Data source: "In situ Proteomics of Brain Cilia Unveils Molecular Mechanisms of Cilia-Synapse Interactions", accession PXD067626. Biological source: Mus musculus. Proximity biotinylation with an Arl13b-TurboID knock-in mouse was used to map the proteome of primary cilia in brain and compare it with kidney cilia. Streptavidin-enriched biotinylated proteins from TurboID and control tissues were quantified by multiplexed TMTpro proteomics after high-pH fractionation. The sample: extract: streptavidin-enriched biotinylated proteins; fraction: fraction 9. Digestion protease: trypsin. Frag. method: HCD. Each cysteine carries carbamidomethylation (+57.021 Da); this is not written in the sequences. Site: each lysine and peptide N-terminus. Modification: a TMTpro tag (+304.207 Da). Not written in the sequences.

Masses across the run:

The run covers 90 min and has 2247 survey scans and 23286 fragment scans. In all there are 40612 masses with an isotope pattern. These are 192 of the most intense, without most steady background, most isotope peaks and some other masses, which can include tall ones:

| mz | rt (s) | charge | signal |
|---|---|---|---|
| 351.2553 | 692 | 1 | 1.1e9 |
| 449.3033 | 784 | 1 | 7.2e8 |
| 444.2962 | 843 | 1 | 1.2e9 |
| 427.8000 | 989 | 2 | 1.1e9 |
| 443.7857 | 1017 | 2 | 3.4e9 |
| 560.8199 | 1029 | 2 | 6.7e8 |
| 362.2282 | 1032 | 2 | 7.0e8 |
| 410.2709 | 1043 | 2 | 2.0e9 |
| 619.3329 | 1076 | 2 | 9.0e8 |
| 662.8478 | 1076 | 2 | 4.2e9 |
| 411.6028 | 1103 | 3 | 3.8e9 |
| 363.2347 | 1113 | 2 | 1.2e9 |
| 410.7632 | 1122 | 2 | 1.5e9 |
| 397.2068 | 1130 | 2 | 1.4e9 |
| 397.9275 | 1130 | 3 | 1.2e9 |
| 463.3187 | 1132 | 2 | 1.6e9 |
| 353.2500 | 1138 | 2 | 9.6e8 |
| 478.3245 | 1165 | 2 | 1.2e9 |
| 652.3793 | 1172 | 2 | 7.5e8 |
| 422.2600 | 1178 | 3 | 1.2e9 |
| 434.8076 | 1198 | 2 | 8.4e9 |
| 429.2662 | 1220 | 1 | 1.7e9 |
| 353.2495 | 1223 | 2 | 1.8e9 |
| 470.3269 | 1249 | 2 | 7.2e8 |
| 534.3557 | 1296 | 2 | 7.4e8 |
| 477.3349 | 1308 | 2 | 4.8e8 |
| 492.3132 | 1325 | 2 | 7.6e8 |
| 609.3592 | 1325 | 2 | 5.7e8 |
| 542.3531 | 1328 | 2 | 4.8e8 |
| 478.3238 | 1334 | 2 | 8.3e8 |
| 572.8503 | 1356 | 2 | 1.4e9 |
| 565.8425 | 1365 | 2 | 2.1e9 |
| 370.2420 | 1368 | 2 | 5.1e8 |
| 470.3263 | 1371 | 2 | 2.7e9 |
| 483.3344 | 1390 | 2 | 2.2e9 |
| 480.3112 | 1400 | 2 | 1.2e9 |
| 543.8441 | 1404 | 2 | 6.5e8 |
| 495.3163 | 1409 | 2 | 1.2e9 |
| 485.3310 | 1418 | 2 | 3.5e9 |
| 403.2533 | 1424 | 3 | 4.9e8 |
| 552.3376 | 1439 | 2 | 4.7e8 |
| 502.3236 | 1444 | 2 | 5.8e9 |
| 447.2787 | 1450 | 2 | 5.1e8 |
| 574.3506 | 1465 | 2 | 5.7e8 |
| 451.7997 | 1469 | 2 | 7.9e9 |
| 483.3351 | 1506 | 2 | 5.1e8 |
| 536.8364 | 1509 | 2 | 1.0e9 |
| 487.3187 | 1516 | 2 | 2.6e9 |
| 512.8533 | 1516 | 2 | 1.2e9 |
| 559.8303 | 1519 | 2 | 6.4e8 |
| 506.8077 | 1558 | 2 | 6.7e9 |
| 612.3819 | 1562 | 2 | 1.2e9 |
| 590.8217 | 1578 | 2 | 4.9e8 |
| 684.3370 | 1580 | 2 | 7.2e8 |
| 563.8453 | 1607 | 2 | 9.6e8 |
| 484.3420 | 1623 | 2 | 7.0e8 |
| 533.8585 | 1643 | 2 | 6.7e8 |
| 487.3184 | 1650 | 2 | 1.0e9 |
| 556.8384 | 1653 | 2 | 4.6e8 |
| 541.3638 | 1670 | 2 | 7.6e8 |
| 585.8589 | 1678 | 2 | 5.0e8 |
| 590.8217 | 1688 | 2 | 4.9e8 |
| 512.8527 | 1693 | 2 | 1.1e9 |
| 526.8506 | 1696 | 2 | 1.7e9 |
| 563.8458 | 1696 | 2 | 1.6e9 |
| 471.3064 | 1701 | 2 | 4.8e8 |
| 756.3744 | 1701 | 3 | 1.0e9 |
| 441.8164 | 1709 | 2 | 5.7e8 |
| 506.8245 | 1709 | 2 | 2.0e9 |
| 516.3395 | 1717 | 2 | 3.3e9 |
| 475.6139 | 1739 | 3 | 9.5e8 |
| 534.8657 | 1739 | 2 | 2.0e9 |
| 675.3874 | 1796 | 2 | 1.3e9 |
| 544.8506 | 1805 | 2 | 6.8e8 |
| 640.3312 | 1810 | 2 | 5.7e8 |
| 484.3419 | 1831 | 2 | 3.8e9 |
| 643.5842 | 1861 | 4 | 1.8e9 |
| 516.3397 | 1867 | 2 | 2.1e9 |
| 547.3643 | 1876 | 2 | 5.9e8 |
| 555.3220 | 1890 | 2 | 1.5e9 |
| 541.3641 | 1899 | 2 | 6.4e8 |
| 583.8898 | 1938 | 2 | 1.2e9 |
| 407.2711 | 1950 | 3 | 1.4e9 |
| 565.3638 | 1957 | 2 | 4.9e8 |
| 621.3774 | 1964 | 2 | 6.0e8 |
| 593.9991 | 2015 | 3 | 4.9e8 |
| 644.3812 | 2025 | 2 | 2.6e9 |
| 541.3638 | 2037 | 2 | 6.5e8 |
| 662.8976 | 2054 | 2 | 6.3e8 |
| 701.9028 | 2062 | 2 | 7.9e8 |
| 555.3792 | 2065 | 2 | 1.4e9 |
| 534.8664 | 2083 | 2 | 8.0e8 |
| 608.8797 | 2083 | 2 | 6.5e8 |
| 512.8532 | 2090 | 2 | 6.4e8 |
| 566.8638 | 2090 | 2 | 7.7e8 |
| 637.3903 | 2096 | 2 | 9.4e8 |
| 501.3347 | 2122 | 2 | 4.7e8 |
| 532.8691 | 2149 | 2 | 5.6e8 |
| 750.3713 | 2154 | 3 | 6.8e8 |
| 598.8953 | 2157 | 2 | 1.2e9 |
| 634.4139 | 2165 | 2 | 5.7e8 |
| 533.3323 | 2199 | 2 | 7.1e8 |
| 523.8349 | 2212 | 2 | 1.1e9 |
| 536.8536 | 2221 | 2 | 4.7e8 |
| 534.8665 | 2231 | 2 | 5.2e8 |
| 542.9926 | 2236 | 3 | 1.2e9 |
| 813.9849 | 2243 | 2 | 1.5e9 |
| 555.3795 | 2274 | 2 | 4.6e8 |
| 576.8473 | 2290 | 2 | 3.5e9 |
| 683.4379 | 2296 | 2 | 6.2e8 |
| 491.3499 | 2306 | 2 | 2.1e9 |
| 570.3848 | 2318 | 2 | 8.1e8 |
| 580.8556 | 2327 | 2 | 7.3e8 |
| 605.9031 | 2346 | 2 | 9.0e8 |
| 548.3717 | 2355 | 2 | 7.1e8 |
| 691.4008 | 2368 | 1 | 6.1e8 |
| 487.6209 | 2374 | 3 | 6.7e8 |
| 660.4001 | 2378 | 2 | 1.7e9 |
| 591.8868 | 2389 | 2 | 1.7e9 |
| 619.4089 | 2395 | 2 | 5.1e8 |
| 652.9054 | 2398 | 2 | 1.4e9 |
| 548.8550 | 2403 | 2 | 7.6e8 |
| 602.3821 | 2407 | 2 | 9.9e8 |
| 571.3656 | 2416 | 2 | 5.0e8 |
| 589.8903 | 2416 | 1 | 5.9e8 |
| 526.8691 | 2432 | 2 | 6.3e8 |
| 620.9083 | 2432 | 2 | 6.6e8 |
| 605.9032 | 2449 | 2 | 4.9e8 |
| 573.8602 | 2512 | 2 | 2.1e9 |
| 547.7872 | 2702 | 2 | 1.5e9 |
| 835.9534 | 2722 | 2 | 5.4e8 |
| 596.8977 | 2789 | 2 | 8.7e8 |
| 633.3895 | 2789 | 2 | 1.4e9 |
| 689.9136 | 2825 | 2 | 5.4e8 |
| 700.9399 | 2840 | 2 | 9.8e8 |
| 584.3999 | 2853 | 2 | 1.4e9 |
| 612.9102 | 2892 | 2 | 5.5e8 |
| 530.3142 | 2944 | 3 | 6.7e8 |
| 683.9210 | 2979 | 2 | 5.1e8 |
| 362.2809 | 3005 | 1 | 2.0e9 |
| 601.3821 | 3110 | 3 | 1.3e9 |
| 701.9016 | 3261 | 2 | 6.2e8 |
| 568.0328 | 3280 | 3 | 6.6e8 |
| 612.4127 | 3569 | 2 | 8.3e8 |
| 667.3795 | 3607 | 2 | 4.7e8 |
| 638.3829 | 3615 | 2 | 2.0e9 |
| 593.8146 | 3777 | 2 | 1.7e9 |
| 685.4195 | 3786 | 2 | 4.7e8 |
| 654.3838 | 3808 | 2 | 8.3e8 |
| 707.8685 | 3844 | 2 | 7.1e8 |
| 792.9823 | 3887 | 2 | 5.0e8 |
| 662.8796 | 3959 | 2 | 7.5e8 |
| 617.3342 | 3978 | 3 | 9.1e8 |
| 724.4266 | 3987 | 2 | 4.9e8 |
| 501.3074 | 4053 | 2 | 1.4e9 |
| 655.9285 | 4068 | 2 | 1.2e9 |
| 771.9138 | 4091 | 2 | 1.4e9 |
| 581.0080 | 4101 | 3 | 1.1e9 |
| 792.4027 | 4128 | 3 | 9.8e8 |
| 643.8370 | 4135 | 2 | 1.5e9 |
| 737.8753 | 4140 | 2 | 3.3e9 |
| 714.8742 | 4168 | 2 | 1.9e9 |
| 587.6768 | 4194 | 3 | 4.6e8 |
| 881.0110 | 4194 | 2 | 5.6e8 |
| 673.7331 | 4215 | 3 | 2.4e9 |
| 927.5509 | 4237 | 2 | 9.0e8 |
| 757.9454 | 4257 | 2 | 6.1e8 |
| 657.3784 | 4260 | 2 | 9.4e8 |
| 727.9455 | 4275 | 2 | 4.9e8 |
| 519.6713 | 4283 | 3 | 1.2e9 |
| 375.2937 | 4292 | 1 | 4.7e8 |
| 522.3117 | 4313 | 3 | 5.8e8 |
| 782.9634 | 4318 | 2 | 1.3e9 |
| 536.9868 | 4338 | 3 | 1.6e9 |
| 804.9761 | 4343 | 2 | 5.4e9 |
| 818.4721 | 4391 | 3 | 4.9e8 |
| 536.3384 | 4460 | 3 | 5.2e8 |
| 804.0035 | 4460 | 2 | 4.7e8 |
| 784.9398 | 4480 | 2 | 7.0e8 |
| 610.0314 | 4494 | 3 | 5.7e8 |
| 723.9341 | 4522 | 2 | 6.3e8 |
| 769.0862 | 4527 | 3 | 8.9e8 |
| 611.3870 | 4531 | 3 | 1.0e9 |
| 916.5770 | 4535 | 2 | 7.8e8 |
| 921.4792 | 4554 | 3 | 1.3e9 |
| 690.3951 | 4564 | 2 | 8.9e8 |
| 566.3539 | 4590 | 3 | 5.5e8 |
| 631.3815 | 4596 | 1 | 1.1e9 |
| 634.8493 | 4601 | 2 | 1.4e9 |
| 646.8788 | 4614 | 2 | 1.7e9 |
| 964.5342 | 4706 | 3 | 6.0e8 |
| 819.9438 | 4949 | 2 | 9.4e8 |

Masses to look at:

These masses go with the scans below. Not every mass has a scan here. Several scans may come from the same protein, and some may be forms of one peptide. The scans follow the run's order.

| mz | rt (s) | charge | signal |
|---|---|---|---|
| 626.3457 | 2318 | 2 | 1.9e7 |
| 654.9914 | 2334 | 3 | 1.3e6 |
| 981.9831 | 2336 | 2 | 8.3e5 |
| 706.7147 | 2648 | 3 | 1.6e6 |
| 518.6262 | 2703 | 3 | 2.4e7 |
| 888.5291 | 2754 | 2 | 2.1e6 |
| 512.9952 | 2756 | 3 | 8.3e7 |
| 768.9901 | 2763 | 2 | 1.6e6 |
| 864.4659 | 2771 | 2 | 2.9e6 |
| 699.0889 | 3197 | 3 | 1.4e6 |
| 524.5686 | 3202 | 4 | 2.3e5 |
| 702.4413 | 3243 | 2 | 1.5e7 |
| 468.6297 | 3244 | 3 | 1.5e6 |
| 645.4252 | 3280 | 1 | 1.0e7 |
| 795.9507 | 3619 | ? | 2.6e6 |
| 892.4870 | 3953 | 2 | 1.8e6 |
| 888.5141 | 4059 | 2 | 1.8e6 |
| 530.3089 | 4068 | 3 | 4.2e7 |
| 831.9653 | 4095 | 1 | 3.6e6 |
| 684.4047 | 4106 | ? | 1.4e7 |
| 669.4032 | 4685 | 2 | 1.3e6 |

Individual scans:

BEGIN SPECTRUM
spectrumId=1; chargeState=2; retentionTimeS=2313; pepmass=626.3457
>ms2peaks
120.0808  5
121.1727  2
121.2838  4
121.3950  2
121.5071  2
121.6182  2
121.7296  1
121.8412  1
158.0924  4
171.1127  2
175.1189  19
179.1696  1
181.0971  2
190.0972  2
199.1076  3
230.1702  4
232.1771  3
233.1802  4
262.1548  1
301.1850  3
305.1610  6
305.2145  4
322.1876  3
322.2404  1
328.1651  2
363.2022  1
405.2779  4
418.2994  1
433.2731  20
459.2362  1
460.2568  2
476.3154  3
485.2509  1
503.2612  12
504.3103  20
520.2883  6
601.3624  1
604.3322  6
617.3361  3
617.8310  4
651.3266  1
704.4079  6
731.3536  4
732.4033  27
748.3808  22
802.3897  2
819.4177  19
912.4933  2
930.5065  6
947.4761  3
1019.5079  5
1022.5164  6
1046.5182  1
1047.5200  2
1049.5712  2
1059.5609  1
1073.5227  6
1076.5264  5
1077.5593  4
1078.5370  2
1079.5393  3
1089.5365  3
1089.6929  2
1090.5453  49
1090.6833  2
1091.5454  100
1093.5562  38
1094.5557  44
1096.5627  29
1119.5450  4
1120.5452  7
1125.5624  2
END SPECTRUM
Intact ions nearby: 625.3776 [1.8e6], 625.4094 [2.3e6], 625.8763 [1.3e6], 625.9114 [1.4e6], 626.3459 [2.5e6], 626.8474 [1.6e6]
Likeliest peptide: QAPMPTFR
Estimated confidence: very high
Matched peaks:
732.4033	b4
748.3808	y6
433.2731	b1
504.3103	b2
175.1189	y1
819.4177	y7
503.2612	y4-17
704.4079	a4
930.5065	b6
520.2883	y4
305.1610	y2-17
120.0808	immonium F
617.8310	precursor-17(2+)
405.2779	a1
158.0924	y1-17
305.2145	intact tag
731.3536	y6-17
617.3361	precursor-18(2+)
322.1876	y2
476.3154	a2
912.4933	b6-18
802.3897	y7-17
1059.5609	b7-18
601.3624	b3
651.3266	y5

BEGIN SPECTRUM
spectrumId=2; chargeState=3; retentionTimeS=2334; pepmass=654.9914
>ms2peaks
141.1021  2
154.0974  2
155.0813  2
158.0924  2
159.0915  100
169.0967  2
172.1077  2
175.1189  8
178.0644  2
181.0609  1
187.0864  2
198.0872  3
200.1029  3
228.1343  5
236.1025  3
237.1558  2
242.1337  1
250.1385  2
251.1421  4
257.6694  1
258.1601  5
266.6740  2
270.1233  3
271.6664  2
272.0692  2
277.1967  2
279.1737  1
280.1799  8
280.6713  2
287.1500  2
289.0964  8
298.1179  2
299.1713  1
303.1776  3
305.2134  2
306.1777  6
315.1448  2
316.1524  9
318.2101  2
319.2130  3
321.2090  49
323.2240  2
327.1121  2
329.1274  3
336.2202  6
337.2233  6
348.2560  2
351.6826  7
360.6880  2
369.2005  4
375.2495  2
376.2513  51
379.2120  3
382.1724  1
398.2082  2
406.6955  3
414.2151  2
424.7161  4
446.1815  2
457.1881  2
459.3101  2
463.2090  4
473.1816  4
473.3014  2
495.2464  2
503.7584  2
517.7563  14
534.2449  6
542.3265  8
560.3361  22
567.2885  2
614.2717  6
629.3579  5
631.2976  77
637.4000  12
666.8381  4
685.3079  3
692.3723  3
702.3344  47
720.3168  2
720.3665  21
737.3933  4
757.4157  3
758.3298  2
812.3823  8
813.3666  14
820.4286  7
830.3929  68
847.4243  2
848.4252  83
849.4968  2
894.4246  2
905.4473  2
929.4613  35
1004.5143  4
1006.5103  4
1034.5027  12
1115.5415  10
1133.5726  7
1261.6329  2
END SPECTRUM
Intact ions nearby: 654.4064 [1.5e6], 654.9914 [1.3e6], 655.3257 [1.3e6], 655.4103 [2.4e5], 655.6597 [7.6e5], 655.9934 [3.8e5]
Likeliest peptide: APSCQWVQAPACQR
Estimated confidence: very high
Matched peaks:
159.0915	immonium W
848.4252	b5
631.2976	y5
830.3929	y7
376.2513	b1
702.3344	y6
929.4613	y8
560.3361	b3
720.3665	b4
813.3666	y7-17
1034.5027	b6
1115.5415	y9
316.1524	y5(2+)
542.3265	b3-18
289.0964	int CQ
175.1189	y1
820.4286	a5
1133.5726	b7
534.2449	y4
614.2717	y5-17
228.1343	int VQ
1006.5103	a6
463.2090	y3
473.1816	int PSCQ
200.1029	int QA
692.3723	a4
329.1274	int PAC
685.3079	y6-17
303.1776	y2
287.1500	int QW-28
473.3014	b2
141.1021	int AP-28
446.1815	y3-17
1261.6329	b8
305.2134	intact tag
169.0967	int AP
158.0924	y1-17
315.1448	int QW
172.1077	int QA-28
758.3298	int PSCQWV
348.2560	a1
414.2151	int QWV
457.1881	int PACQ
299.1713	int VQA

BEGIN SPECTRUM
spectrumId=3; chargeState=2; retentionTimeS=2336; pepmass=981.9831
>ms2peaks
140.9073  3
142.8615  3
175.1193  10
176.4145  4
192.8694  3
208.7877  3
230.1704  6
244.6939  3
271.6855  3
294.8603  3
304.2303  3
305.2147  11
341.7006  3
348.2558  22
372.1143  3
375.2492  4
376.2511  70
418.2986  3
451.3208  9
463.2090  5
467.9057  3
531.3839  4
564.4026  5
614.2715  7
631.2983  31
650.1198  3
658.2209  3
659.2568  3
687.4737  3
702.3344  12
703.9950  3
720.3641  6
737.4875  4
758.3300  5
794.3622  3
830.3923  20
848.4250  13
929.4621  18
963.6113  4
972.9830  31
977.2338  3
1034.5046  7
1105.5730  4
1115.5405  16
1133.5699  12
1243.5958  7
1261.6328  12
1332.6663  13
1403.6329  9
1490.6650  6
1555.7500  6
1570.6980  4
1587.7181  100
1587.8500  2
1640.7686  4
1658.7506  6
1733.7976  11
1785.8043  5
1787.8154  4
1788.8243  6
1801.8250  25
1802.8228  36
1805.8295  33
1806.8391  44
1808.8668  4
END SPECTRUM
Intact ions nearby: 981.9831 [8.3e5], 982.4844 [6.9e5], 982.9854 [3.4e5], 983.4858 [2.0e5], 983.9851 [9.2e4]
Same neutral mass as scan 2, at another charge and at about the same time. Shared peaks include that scan's b8, y1, y3, y5, y6, y7, y8 and y9.
Likeliest peptide: APSCQWVQAPACQR
Estimated confidence: very high
Matched peaks:
1587.7181	y13
376.2511	b1
972.9830	precursor-18(2+)
631.2983	y5
348.2558	a1
830.3923	y7
929.4621	y8
1115.5405	y9
848.4250	b5
1332.6663	b9
1133.5699	b7
702.3344	y6
1261.6328	b8
305.2147	intact tag
175.1193	y1
1403.6329	y11
614.2715	y5-17
1034.5046	b6
1243.5958	y10
1490.6650	y12
720.3641	b4
463.2090	y3
758.3300	int PSCQWV
1570.6980	y13-17
1105.5730	a7
794.3622	y13(2+)
659.2568	int PSCQW

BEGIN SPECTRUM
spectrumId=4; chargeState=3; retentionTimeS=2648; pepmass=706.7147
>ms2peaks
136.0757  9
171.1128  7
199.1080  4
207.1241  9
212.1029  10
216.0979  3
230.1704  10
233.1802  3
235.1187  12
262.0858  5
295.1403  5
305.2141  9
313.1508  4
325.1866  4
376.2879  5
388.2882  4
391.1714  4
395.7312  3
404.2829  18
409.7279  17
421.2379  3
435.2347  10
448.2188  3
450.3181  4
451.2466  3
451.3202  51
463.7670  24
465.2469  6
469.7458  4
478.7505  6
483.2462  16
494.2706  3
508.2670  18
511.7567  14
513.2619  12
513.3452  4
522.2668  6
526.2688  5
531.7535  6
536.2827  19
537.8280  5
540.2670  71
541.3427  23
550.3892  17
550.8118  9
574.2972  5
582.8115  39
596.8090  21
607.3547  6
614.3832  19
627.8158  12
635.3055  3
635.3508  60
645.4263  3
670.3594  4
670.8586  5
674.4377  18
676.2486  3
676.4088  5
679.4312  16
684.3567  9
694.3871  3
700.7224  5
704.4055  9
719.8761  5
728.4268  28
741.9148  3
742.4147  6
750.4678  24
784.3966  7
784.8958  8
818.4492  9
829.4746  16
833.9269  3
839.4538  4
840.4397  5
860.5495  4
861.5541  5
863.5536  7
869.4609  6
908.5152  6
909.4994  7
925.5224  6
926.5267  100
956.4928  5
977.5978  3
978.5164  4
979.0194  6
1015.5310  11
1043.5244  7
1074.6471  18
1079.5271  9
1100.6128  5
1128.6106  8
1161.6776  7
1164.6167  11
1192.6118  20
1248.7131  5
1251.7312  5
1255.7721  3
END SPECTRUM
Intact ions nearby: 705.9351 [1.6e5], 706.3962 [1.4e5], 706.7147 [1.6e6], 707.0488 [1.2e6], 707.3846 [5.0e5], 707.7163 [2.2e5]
Likeliest peptide: VHYNM[Oxidation]GGIPTNYK
Estimated confidence: very high
Matched peaks:
926.5267	y5
540.2670	b7(2+)
451.3202	y1
728.4268	y3
463.7670	y5(2+)
541.3427	b2
596.8090	b8(2+)
1192.6118	b8
614.3832	y2
404.2829	b1
409.7279	b4(2+)
483.2462	b5(2+)
829.4746	y4
511.7567	b6(2+)
1164.6167	a8
1015.5310	b7-64
704.4055	b3
1079.5271	b7
818.4492	b4
305.2141	intact tag
136.0757	immonium Y
1128.6106	b8-64
171.1128	int GI
909.4994	y5-17
531.7535	b7-17(2+)
908.5152	y5-18
295.1403	int PTN-18
676.4088	a3
376.2879	a1
262.0858	int NM[Oxidation]
325.1866	int GGIP
199.1080	int PT
513.3452	a2
313.1508	int PTN
216.0979	int TN

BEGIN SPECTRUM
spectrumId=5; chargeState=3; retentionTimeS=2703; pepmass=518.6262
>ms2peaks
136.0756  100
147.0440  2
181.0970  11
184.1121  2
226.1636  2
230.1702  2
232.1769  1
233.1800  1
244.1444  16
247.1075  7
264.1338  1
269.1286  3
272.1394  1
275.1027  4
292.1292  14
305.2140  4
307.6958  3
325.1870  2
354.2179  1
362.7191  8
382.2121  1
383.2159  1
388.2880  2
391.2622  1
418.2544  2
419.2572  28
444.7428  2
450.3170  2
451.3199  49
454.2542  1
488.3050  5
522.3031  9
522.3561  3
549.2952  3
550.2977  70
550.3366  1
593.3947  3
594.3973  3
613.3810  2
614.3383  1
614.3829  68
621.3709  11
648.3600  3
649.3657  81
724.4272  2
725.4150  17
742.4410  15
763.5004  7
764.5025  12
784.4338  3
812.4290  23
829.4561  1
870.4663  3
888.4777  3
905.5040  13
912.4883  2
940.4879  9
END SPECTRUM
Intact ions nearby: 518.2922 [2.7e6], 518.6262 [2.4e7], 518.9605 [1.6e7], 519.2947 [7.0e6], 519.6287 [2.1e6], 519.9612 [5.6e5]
Likeliest peptide: NMVYQYK
Estimated confidence: very high
Matched peaks:
136.0756	immonium Y
649.3657	b3
550.2977	b2
614.3829	y2
451.3199	y1
419.2572	b1
812.4290	b4
725.4150	y3-17
742.4410	y3
292.1292	int YQ
905.5040	y4
621.3709	a3
522.3031	a2
940.4879	b5
305.2140	intact tag
784.4338	a4
307.6958	y2(2+)
888.4777	y4-17
912.4883	a5
226.1636	y1(2+)
444.7428	y4-17(2+)
724.4272	y3-18
391.2622	a1
264.1338	int YQ-28

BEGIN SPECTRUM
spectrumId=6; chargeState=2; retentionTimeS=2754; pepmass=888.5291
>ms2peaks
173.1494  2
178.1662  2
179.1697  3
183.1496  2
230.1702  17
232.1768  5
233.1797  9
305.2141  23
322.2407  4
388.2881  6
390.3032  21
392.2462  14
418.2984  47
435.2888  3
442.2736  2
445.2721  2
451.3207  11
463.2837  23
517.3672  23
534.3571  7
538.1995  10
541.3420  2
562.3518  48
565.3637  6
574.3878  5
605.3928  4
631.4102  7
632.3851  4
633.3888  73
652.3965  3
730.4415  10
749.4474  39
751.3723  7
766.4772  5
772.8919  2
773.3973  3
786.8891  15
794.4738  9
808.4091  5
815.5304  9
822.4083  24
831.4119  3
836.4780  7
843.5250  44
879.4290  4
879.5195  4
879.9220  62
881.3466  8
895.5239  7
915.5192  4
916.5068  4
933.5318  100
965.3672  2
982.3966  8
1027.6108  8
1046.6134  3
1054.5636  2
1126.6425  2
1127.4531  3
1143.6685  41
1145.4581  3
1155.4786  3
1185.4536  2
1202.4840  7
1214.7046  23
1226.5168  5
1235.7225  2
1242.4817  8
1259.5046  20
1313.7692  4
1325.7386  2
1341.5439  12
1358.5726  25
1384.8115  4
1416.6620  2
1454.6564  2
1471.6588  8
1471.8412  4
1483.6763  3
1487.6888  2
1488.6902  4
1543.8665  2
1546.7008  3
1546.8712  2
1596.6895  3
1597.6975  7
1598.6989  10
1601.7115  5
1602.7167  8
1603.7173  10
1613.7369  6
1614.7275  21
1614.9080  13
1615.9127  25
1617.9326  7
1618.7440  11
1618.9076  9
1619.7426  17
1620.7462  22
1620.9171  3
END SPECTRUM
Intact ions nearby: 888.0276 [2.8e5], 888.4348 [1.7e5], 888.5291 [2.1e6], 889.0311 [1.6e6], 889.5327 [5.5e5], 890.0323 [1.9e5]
Likeliest peptide: SAVAPIPSPSNK
Estimated confidence: very high
Matched peaks:
933.5318	y6
633.3888	b4
562.3518	b3
843.5250	b6
1143.6685	y8
749.4474	y4
305.2141	intact tag
463.2837	b2
1214.7046	y9
392.2462	b1
451.3207	y1
730.4415	b5
815.5304	a6
1027.6108	b8
534.3571	a3
836.4780	y5
565.3637	y2
1313.7692	y10
605.3928	a4
916.5068	y6-17
915.5192	y6-18
879.5195	precursor-18(2+)
1384.8115	y11
652.3965	y3
435.2888	a2
1046.6134	y7
1325.7386	b11
1126.6425	y8-17
445.2721	b2-18

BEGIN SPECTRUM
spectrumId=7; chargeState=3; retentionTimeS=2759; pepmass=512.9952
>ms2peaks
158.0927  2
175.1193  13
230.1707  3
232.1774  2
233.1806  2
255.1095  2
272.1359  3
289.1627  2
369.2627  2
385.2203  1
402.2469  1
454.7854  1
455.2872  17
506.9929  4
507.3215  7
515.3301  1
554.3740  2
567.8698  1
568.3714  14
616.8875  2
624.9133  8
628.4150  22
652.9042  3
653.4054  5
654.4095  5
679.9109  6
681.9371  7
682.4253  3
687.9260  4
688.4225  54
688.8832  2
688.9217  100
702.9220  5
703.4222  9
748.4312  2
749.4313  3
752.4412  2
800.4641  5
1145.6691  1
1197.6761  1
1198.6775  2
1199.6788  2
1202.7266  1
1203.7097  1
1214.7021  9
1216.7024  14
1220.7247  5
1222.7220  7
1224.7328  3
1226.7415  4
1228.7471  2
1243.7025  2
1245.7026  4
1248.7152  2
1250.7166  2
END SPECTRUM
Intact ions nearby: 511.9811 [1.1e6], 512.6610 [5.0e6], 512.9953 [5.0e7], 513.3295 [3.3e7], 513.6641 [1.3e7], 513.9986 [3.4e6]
Likeliest peptide: KGDLLLNR
Estimated confidence: very high
Matched peaks:
628.4150	y5
455.2872	b3(2+)
568.3714	b5(2+)
175.1193	y1
624.9133	b6(2+)
507.3215	precursor-17(3+)
681.9371	b7(2+)
800.4641	y7
506.9929	precursor-18(3+)
272.1359	y2-17
369.2627	b1(2+)
158.0927	y1-17
289.1627	y2
515.3301	y4
385.2203	y3-17
402.2469	y3

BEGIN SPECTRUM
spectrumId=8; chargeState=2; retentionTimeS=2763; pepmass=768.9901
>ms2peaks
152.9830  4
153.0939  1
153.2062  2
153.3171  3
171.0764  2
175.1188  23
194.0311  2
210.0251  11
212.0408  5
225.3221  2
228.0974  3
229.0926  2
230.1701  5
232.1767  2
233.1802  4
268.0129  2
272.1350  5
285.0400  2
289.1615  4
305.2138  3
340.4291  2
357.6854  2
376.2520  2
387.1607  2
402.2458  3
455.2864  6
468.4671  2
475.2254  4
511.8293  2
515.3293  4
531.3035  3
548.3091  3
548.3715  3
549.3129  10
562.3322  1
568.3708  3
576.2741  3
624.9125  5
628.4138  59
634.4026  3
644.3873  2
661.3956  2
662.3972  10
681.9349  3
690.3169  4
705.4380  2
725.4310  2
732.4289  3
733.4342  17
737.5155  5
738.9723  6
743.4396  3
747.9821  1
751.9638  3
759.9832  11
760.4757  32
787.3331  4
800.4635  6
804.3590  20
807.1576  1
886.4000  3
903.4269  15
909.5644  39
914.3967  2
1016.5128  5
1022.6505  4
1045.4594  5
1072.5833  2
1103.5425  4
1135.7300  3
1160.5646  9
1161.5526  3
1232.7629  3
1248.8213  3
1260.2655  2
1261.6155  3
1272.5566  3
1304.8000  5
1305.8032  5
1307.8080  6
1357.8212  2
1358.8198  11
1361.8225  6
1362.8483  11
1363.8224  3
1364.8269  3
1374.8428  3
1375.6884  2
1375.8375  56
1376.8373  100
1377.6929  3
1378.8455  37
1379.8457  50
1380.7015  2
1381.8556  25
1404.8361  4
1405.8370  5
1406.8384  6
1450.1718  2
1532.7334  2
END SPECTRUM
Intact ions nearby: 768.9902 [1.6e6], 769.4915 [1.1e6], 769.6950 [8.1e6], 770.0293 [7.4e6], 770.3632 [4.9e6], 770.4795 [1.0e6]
The same neutral mass as scan 7, in a different charge state and at about the same time. Recurring here: that scan's b6(2+), b7(2+), y1, y2, y3, y4, y5 and y7.
Likeliest peptide: KGDLLLNR
Estimated confidence: very high
Matched peaks:
628.4138	y5
909.5644	b3
760.4757	precursor-17(2+)
175.1188	y1
1362.8483	b7
759.9832	precursor-18(2+)
800.4635	y7
455.2864	int DLLL
737.5155	b1
624.9125	b6(2+)
272.1350	y2-17
289.1615	y2
515.3293	y4
1022.6505	b4
1135.7300	b5
681.9349	b7(2+)
402.2458	y3
1248.8213	b6
305.2138	intact tag
568.3708	b5(2+)
743.4396	y6
511.8293	b4(2+)
725.4310	y6-18

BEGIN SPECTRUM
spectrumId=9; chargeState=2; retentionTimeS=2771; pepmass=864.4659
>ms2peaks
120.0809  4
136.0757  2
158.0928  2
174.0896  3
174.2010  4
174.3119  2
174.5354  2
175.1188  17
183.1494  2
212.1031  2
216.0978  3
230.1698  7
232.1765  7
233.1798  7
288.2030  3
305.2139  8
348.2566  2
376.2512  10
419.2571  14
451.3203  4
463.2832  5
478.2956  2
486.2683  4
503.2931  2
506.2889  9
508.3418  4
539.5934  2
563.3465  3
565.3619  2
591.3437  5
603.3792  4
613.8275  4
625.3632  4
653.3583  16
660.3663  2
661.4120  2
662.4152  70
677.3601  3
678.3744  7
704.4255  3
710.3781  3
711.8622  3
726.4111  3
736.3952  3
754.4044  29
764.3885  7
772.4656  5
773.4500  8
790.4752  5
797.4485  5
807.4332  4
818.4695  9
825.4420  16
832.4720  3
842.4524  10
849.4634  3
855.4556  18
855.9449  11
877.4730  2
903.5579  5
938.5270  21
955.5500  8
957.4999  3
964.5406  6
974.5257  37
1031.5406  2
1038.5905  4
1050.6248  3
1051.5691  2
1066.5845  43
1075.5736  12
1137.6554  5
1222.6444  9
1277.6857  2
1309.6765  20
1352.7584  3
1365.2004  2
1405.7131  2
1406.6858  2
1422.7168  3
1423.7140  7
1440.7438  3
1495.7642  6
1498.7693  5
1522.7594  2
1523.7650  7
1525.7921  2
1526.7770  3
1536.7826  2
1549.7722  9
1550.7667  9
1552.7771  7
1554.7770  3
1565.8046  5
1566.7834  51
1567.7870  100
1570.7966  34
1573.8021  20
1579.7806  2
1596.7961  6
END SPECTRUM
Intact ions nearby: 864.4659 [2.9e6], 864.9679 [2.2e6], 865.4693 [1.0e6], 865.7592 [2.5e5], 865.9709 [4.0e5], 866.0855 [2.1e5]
Likeliest peptide: NSFTPLSSSNTIR
Estimated confidence: very high
Matched peaks:
974.5257	y9
754.4044	b4
1309.6765	y12
855.4556	precursor-18(2+)
175.1188	y1
653.3583	b3
419.2571	b1
1075.5736	y10
855.9449	precursor-17(2+)
506.2889	b2
1222.6444	y11
305.2139	intact tag
764.3885	y7
1423.7140	b11-17
964.5406	b6
625.3632	a3
120.0809	immonium F
486.2683	y4-17
736.3952	b4-18
288.2030	y2
957.4999	y9-17
726.4111	a4
677.3601	y6
1422.7168	b11-18
877.4730	y8
478.2956	a2
1051.5691	b7
158.0928	y1-17
1536.7826	b12-17
503.2931	y4

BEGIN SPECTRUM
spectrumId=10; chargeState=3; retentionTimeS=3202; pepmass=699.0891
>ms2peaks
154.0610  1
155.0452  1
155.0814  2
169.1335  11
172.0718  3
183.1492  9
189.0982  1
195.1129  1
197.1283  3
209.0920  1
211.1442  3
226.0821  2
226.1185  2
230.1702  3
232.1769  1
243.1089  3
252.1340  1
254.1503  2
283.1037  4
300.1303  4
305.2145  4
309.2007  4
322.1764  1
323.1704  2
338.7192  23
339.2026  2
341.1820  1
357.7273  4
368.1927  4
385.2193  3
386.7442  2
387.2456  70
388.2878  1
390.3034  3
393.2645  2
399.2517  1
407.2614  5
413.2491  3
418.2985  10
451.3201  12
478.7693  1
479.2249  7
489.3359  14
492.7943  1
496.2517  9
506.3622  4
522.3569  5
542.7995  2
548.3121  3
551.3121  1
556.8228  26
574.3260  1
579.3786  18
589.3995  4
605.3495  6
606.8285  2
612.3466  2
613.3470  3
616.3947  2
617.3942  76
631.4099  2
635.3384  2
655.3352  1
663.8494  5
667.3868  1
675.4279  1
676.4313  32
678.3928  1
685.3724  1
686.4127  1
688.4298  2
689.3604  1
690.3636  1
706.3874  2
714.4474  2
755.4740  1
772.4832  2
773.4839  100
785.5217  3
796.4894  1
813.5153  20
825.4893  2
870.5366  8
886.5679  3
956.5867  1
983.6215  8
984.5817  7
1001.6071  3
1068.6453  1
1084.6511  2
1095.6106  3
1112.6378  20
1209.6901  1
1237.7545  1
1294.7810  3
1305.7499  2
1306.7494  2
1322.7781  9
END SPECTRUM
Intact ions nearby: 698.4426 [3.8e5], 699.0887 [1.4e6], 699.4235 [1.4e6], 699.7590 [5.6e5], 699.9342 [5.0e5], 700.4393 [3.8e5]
Likeliest peptide: LAQPVGNQPLPPGAK
Estimated confidence: very high
Matched peaks:
773.4839	y5
617.3942	b3
387.2456	y5(2+)
676.4313	y4
338.7192	y4(2+)
1112.6378	b8
813.5153	b5
579.3786	y3
489.3359	b2
451.3201	y1
169.1335	int PV-28
418.2985	b1
183.1492	int PL-28
496.2517	int PVGNQ
1322.7781	b10
983.6215	y7
870.5366	b6
984.5817	b7
522.3569	y2
300.1303	int GNQ
589.3995	a3
305.2145	intact tag
368.1927	int PVGN
211.1442	int PL
785.5217	a5
390.3034	a1
1095.6106	b8-17
886.5679	y6
197.1283	int PV
243.1089	int NQ
1294.7810	a10
172.0718	int GN
323.1704	int PPGA
226.1185	int QP
155.0814	int PG
339.2026	int QPL
254.1503	int PVG
1306.7494	b10-17 iso1
1305.7499	b10-17
714.4474	b4
956.5867	a7
195.1129	int PP
252.1340	int PPG
1209.6901	b9
796.4894	b5-17

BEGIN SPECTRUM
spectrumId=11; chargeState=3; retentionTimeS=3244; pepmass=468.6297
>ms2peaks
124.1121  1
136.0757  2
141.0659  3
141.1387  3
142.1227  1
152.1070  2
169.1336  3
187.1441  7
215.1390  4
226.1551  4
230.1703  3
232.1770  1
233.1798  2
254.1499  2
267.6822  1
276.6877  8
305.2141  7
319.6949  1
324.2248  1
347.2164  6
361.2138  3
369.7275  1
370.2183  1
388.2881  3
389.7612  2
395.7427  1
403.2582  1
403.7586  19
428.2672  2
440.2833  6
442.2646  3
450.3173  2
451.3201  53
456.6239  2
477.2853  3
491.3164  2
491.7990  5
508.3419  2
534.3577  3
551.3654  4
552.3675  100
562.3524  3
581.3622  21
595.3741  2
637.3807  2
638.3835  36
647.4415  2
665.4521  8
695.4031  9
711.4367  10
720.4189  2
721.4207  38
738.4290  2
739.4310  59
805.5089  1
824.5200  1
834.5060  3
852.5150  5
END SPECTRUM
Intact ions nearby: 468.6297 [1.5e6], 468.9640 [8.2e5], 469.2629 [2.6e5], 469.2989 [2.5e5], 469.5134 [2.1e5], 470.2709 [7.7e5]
Likeliest peptide: YIASLTK
Estimated confidence: low
Matched peaks:
552.3675	y2
739.4310	b4
451.3201	y1
721.4207	b4-18
581.3622	b2
711.4367	a4
665.4521	y3
276.6877	y2(2+)
187.1441	int LT-28
305.2141	intact tag
440.2833	a1
852.5150	b5
215.1390	int LT
534.3577	y2-18
834.5060	b5-18
647.4415	y3-18
136.0757	immonium Y
267.6822	y2-18(2+)
324.2248	y3-18(2+)
824.5200	a5
403.2582	y5-18(2+)
805.5089	y5-18

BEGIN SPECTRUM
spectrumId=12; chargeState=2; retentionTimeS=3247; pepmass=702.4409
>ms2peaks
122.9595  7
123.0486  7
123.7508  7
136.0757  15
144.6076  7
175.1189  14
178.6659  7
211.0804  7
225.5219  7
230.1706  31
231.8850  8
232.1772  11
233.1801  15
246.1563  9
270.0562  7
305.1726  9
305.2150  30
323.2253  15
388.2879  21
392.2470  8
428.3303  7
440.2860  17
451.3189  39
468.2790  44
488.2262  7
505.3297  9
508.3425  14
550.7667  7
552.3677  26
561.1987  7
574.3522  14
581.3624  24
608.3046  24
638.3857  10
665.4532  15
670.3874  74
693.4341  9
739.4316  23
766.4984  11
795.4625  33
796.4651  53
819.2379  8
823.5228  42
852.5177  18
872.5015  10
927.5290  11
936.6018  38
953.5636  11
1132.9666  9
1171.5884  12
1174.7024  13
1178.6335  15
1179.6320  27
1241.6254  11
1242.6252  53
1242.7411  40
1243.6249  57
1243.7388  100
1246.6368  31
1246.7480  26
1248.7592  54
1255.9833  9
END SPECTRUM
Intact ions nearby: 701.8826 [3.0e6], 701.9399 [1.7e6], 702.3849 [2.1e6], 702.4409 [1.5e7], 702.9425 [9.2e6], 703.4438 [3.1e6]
Likeliest peptide: YIASLTK
Estimated confidence: low
Matched peaks:
468.2790	b1
823.5228	y5
451.3189	y1
936.6018	y6
305.2150	intact tag
552.3677	y2
581.3624	b2
739.4316	b4
852.5177	b5
440.2860	a1
136.0757	immonium Y
665.4532	y3
953.5636	b6
693.4341	precursor-18(2+)

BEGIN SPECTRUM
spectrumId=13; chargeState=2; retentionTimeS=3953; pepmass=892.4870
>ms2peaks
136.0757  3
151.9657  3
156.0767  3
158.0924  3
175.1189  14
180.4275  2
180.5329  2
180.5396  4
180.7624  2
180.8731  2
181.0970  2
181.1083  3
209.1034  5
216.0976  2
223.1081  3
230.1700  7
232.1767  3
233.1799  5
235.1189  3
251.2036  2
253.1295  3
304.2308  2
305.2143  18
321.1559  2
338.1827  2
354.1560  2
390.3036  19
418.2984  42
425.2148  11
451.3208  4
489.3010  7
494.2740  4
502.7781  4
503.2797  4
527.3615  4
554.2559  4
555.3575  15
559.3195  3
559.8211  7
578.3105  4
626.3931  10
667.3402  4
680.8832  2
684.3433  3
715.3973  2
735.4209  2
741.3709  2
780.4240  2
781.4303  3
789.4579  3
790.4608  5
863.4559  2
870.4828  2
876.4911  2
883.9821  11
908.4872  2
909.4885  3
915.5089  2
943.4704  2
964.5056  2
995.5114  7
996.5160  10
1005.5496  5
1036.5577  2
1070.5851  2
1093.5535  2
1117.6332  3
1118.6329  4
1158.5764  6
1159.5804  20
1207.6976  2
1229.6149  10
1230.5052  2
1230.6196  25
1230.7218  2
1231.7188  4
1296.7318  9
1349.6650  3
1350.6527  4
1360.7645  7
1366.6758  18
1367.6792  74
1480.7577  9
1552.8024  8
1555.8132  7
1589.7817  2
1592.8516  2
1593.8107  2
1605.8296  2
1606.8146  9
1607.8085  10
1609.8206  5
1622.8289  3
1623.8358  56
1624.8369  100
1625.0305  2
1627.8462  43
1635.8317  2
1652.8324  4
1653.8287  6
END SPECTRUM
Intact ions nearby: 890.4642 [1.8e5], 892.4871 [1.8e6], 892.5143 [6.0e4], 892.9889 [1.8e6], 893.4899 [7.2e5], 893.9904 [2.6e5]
Likeliest peptide: IHAYSQLLESYR
Estimated confidence: very high
Matched peaks:
418.2984	b1
390.3036	a1
1366.6758	y11
305.2143	intact tag
555.3575	b2
175.1189	y1
425.2148	y3
626.3931	b3
1229.6149	y10
995.5114	y8
1158.5764	y9
503.2797	b6(2+) iso1
502.7781	b6(2+)
527.3615	a2
1118.6329	b7 iso1
667.3402	y5
554.2559	y4
559.3195	b7(2+)
136.0757	immonium Y
1117.6332	b7
789.4579	b4
158.0924	y1-17
338.1827	y2
321.1559	y2-17
876.4911	b5
780.4240	y6
908.4872	y7
1230.7218	b8

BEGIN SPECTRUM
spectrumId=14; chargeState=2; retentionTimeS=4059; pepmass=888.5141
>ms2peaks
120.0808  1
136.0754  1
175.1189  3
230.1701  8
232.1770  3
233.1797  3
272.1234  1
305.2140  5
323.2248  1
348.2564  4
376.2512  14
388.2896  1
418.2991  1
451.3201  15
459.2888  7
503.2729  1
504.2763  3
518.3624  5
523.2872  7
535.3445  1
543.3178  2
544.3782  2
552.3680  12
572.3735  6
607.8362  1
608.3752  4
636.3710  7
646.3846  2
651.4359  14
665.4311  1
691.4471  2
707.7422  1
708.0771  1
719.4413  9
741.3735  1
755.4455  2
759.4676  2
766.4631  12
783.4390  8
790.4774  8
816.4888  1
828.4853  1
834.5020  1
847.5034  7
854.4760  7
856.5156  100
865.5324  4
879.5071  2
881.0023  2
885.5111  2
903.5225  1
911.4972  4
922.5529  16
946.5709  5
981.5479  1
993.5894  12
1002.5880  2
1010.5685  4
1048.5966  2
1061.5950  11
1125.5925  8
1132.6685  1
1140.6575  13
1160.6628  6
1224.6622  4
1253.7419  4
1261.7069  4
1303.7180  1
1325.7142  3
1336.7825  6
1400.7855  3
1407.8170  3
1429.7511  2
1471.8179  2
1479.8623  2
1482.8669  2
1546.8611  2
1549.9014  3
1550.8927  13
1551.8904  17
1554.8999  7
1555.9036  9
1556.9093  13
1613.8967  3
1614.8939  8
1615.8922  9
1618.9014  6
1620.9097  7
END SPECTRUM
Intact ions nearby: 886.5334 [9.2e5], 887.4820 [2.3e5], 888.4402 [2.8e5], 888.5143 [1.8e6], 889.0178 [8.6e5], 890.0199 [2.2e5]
Likeliest peptide: AM[Oxidation]IFAGVDVTK
Estimated confidence: very high
Matched peaks:
856.5156	precursor-64(2+)
922.5529	y6
451.3201	y1
651.4359	y3
376.2512	b1
1140.6575	y8
993.5894	y7
766.4631	y4
552.3680	y2
1061.5950	b8-64
719.4413	b4-64
790.4774	b5-64
783.4390	b4
1125.5925	b8
636.3710	b3
523.2872	b2
854.4760	b5
459.2888	b2-64
847.5034	b6-64
1160.6628	b9-64
1336.7825	y10-64
572.3735	b3-64
305.2140	intact tag
946.5709	b7-64
1010.5685	b7
348.2564	a1
865.5324	y5
1253.7419	y9
911.4972	b6
1261.7069	b10-64
1224.6622	b9
608.3752	a3
1400.7855	y10
1325.7142	b10
879.5071	precursor-18(2+)
755.4455	a4
120.0808	immonium F
535.3445	y2-17
272.1234	int GVD

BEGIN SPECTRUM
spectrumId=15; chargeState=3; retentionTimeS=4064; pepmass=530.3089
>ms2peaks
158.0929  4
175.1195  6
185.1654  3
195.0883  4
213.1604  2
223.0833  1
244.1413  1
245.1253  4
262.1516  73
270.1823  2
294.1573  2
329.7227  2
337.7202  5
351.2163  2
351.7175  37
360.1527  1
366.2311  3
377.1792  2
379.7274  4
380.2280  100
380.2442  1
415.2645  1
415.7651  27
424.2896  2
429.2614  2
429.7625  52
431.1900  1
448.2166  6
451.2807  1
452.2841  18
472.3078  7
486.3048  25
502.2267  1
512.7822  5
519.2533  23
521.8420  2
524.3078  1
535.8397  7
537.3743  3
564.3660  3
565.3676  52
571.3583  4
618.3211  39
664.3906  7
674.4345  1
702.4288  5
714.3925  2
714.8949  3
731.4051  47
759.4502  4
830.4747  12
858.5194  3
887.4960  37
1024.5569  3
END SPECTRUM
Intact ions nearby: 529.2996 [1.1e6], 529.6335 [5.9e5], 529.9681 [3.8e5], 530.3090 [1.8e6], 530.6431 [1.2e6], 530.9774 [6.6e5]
Likeliest peptide: FLHGVIVAADSR
Estimated confidence: very high
Matched peaks:
380.2280	b4(2+)
262.1516	y2
429.7625	b5(2+)
565.3676	b2
731.4051	y7
618.3211	y6
351.7175	b3(2+)
887.4960	y9
486.3048	b6(2+)
519.2533	y5
452.2841	b1
830.4747	y8
664.3906	b10(2+)
535.8397	b7(2+)
448.2166	y4
175.1195	y1
512.7822	y10(2+)
702.4288	b3
195.0883	int HG
571.3583	b8(2+)
245.1253	y2-17
759.4502	b4
158.0929	y1-17
185.1654	int VI-28
537.3743	a2
858.5194	b5
1024.5569	y10
424.2896	a1
377.1792	y3
213.1604	int VI
270.1823	int GVI
294.1573	int HGV
524.3078	precursor-18(3+)
360.1527	y3-17
502.2267	y5-17
674.4345	a3
431.1900	y4-17
244.1413	y2-18

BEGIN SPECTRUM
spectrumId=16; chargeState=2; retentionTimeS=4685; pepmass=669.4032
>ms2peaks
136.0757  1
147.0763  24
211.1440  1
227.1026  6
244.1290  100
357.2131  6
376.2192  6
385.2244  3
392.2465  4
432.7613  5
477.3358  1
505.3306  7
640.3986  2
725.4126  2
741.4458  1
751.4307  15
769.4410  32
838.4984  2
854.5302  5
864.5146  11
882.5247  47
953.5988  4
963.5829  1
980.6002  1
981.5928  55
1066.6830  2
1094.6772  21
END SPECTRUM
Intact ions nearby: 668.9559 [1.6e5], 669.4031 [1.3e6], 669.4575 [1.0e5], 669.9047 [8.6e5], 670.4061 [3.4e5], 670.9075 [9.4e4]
Likeliest peptide: SLYTLVLPQ
Estimated confidence: very high
Matched peaks:
244.1290	y2
981.5928	b6
882.5247	b5
769.4410	b4
147.0763	y1
1094.6772	b7
751.4307	b4-18
864.5146	b5-18
505.3306	b2
227.1026	y2-17
357.2131	y3
854.5302	a5
392.2465	b1
953.5988	a6
1066.6830	a7
640.3986	a3
741.4458	a4
211.1440	int LP
963.5829	b6-18
136.0757	immonium Y
477.3358	a2

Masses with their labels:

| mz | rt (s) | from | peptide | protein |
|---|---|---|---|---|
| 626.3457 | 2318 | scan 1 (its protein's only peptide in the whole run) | QAPMPTFR | Fads2 (rests on one peptide) |
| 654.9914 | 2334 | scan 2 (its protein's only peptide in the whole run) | APSCQWVQAPACQR | Sstr3 (rests on one peptide) |
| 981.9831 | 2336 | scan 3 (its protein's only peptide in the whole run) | APSCQWVQAPACQR | Sstr3 (rests on one peptide) |
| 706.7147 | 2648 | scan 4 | VHYNM[Oxidation]GGIPTNYK | Sdha |
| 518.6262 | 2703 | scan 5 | NMVYQYK | Psmb5 |
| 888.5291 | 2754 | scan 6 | SAVAPIPSPSNK | Tbrg4 |
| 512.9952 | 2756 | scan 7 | KGDLLLNR | Psmd6 |
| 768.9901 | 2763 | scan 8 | KGDLLLNR | Psmd6 |
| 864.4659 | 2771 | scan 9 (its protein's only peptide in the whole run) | NSFTPLSSSNTIR | Pfkfb2 (rests on one peptide) |
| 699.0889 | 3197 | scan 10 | LAQPVGNQPLPPGAK | Tbrg4 |
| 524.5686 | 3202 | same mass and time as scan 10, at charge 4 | LAQPVGNQPLPPGAK | Tbrg4 |
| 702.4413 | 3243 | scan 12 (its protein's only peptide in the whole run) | YIASLTK (uncertain) | Dock9, if the peptide is right (rests on one peptide) |
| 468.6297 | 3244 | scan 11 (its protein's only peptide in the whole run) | YIASLTK (uncertain) | Dock9, if the peptide is right (rests on one peptide) |
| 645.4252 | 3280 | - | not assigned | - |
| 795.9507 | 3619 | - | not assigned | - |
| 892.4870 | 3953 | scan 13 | IHAYSQLLESYR | Psmd6 |
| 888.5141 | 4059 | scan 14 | AM[Oxidation]IFAGVDVTK | Sdha |
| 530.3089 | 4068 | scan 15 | FLHGVIVAADSR | Psmb5 |
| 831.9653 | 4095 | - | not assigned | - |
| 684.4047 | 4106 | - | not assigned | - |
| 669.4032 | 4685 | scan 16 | SLYTLVLPQ | Tbrg4 |

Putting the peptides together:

- Scans 4 and 14: 2 peptides of Succinate dehydrogenase [ubiquinone] flavoprotein subunit, mitochondrial (Sdha, Q8K2B3). These scans cover residues 387-397 and 406-418 of its 664 residues.
- Scans 5 and 15: 2 peptides of Proteasome subunit beta type-5 (Psmb5, O55234). These scans cover residues 67-78 and 144-150 of its 264 residues.
- Scans 6, 10 and 16: 3 peptides of FAST kinase domain-containing protein 4 (Tbrg4, Q91YM4). These scans cover residues 150-158, 475-486 and 544-558 of its 630 residues.
- Scans 7, 8 and 13: 2 peptides of 26S proteasome non-ATPase regulatory subunit 6 (Psmd6, Q99JI4). These scans cover residues 301-312 and 372-379 of its 389 residues.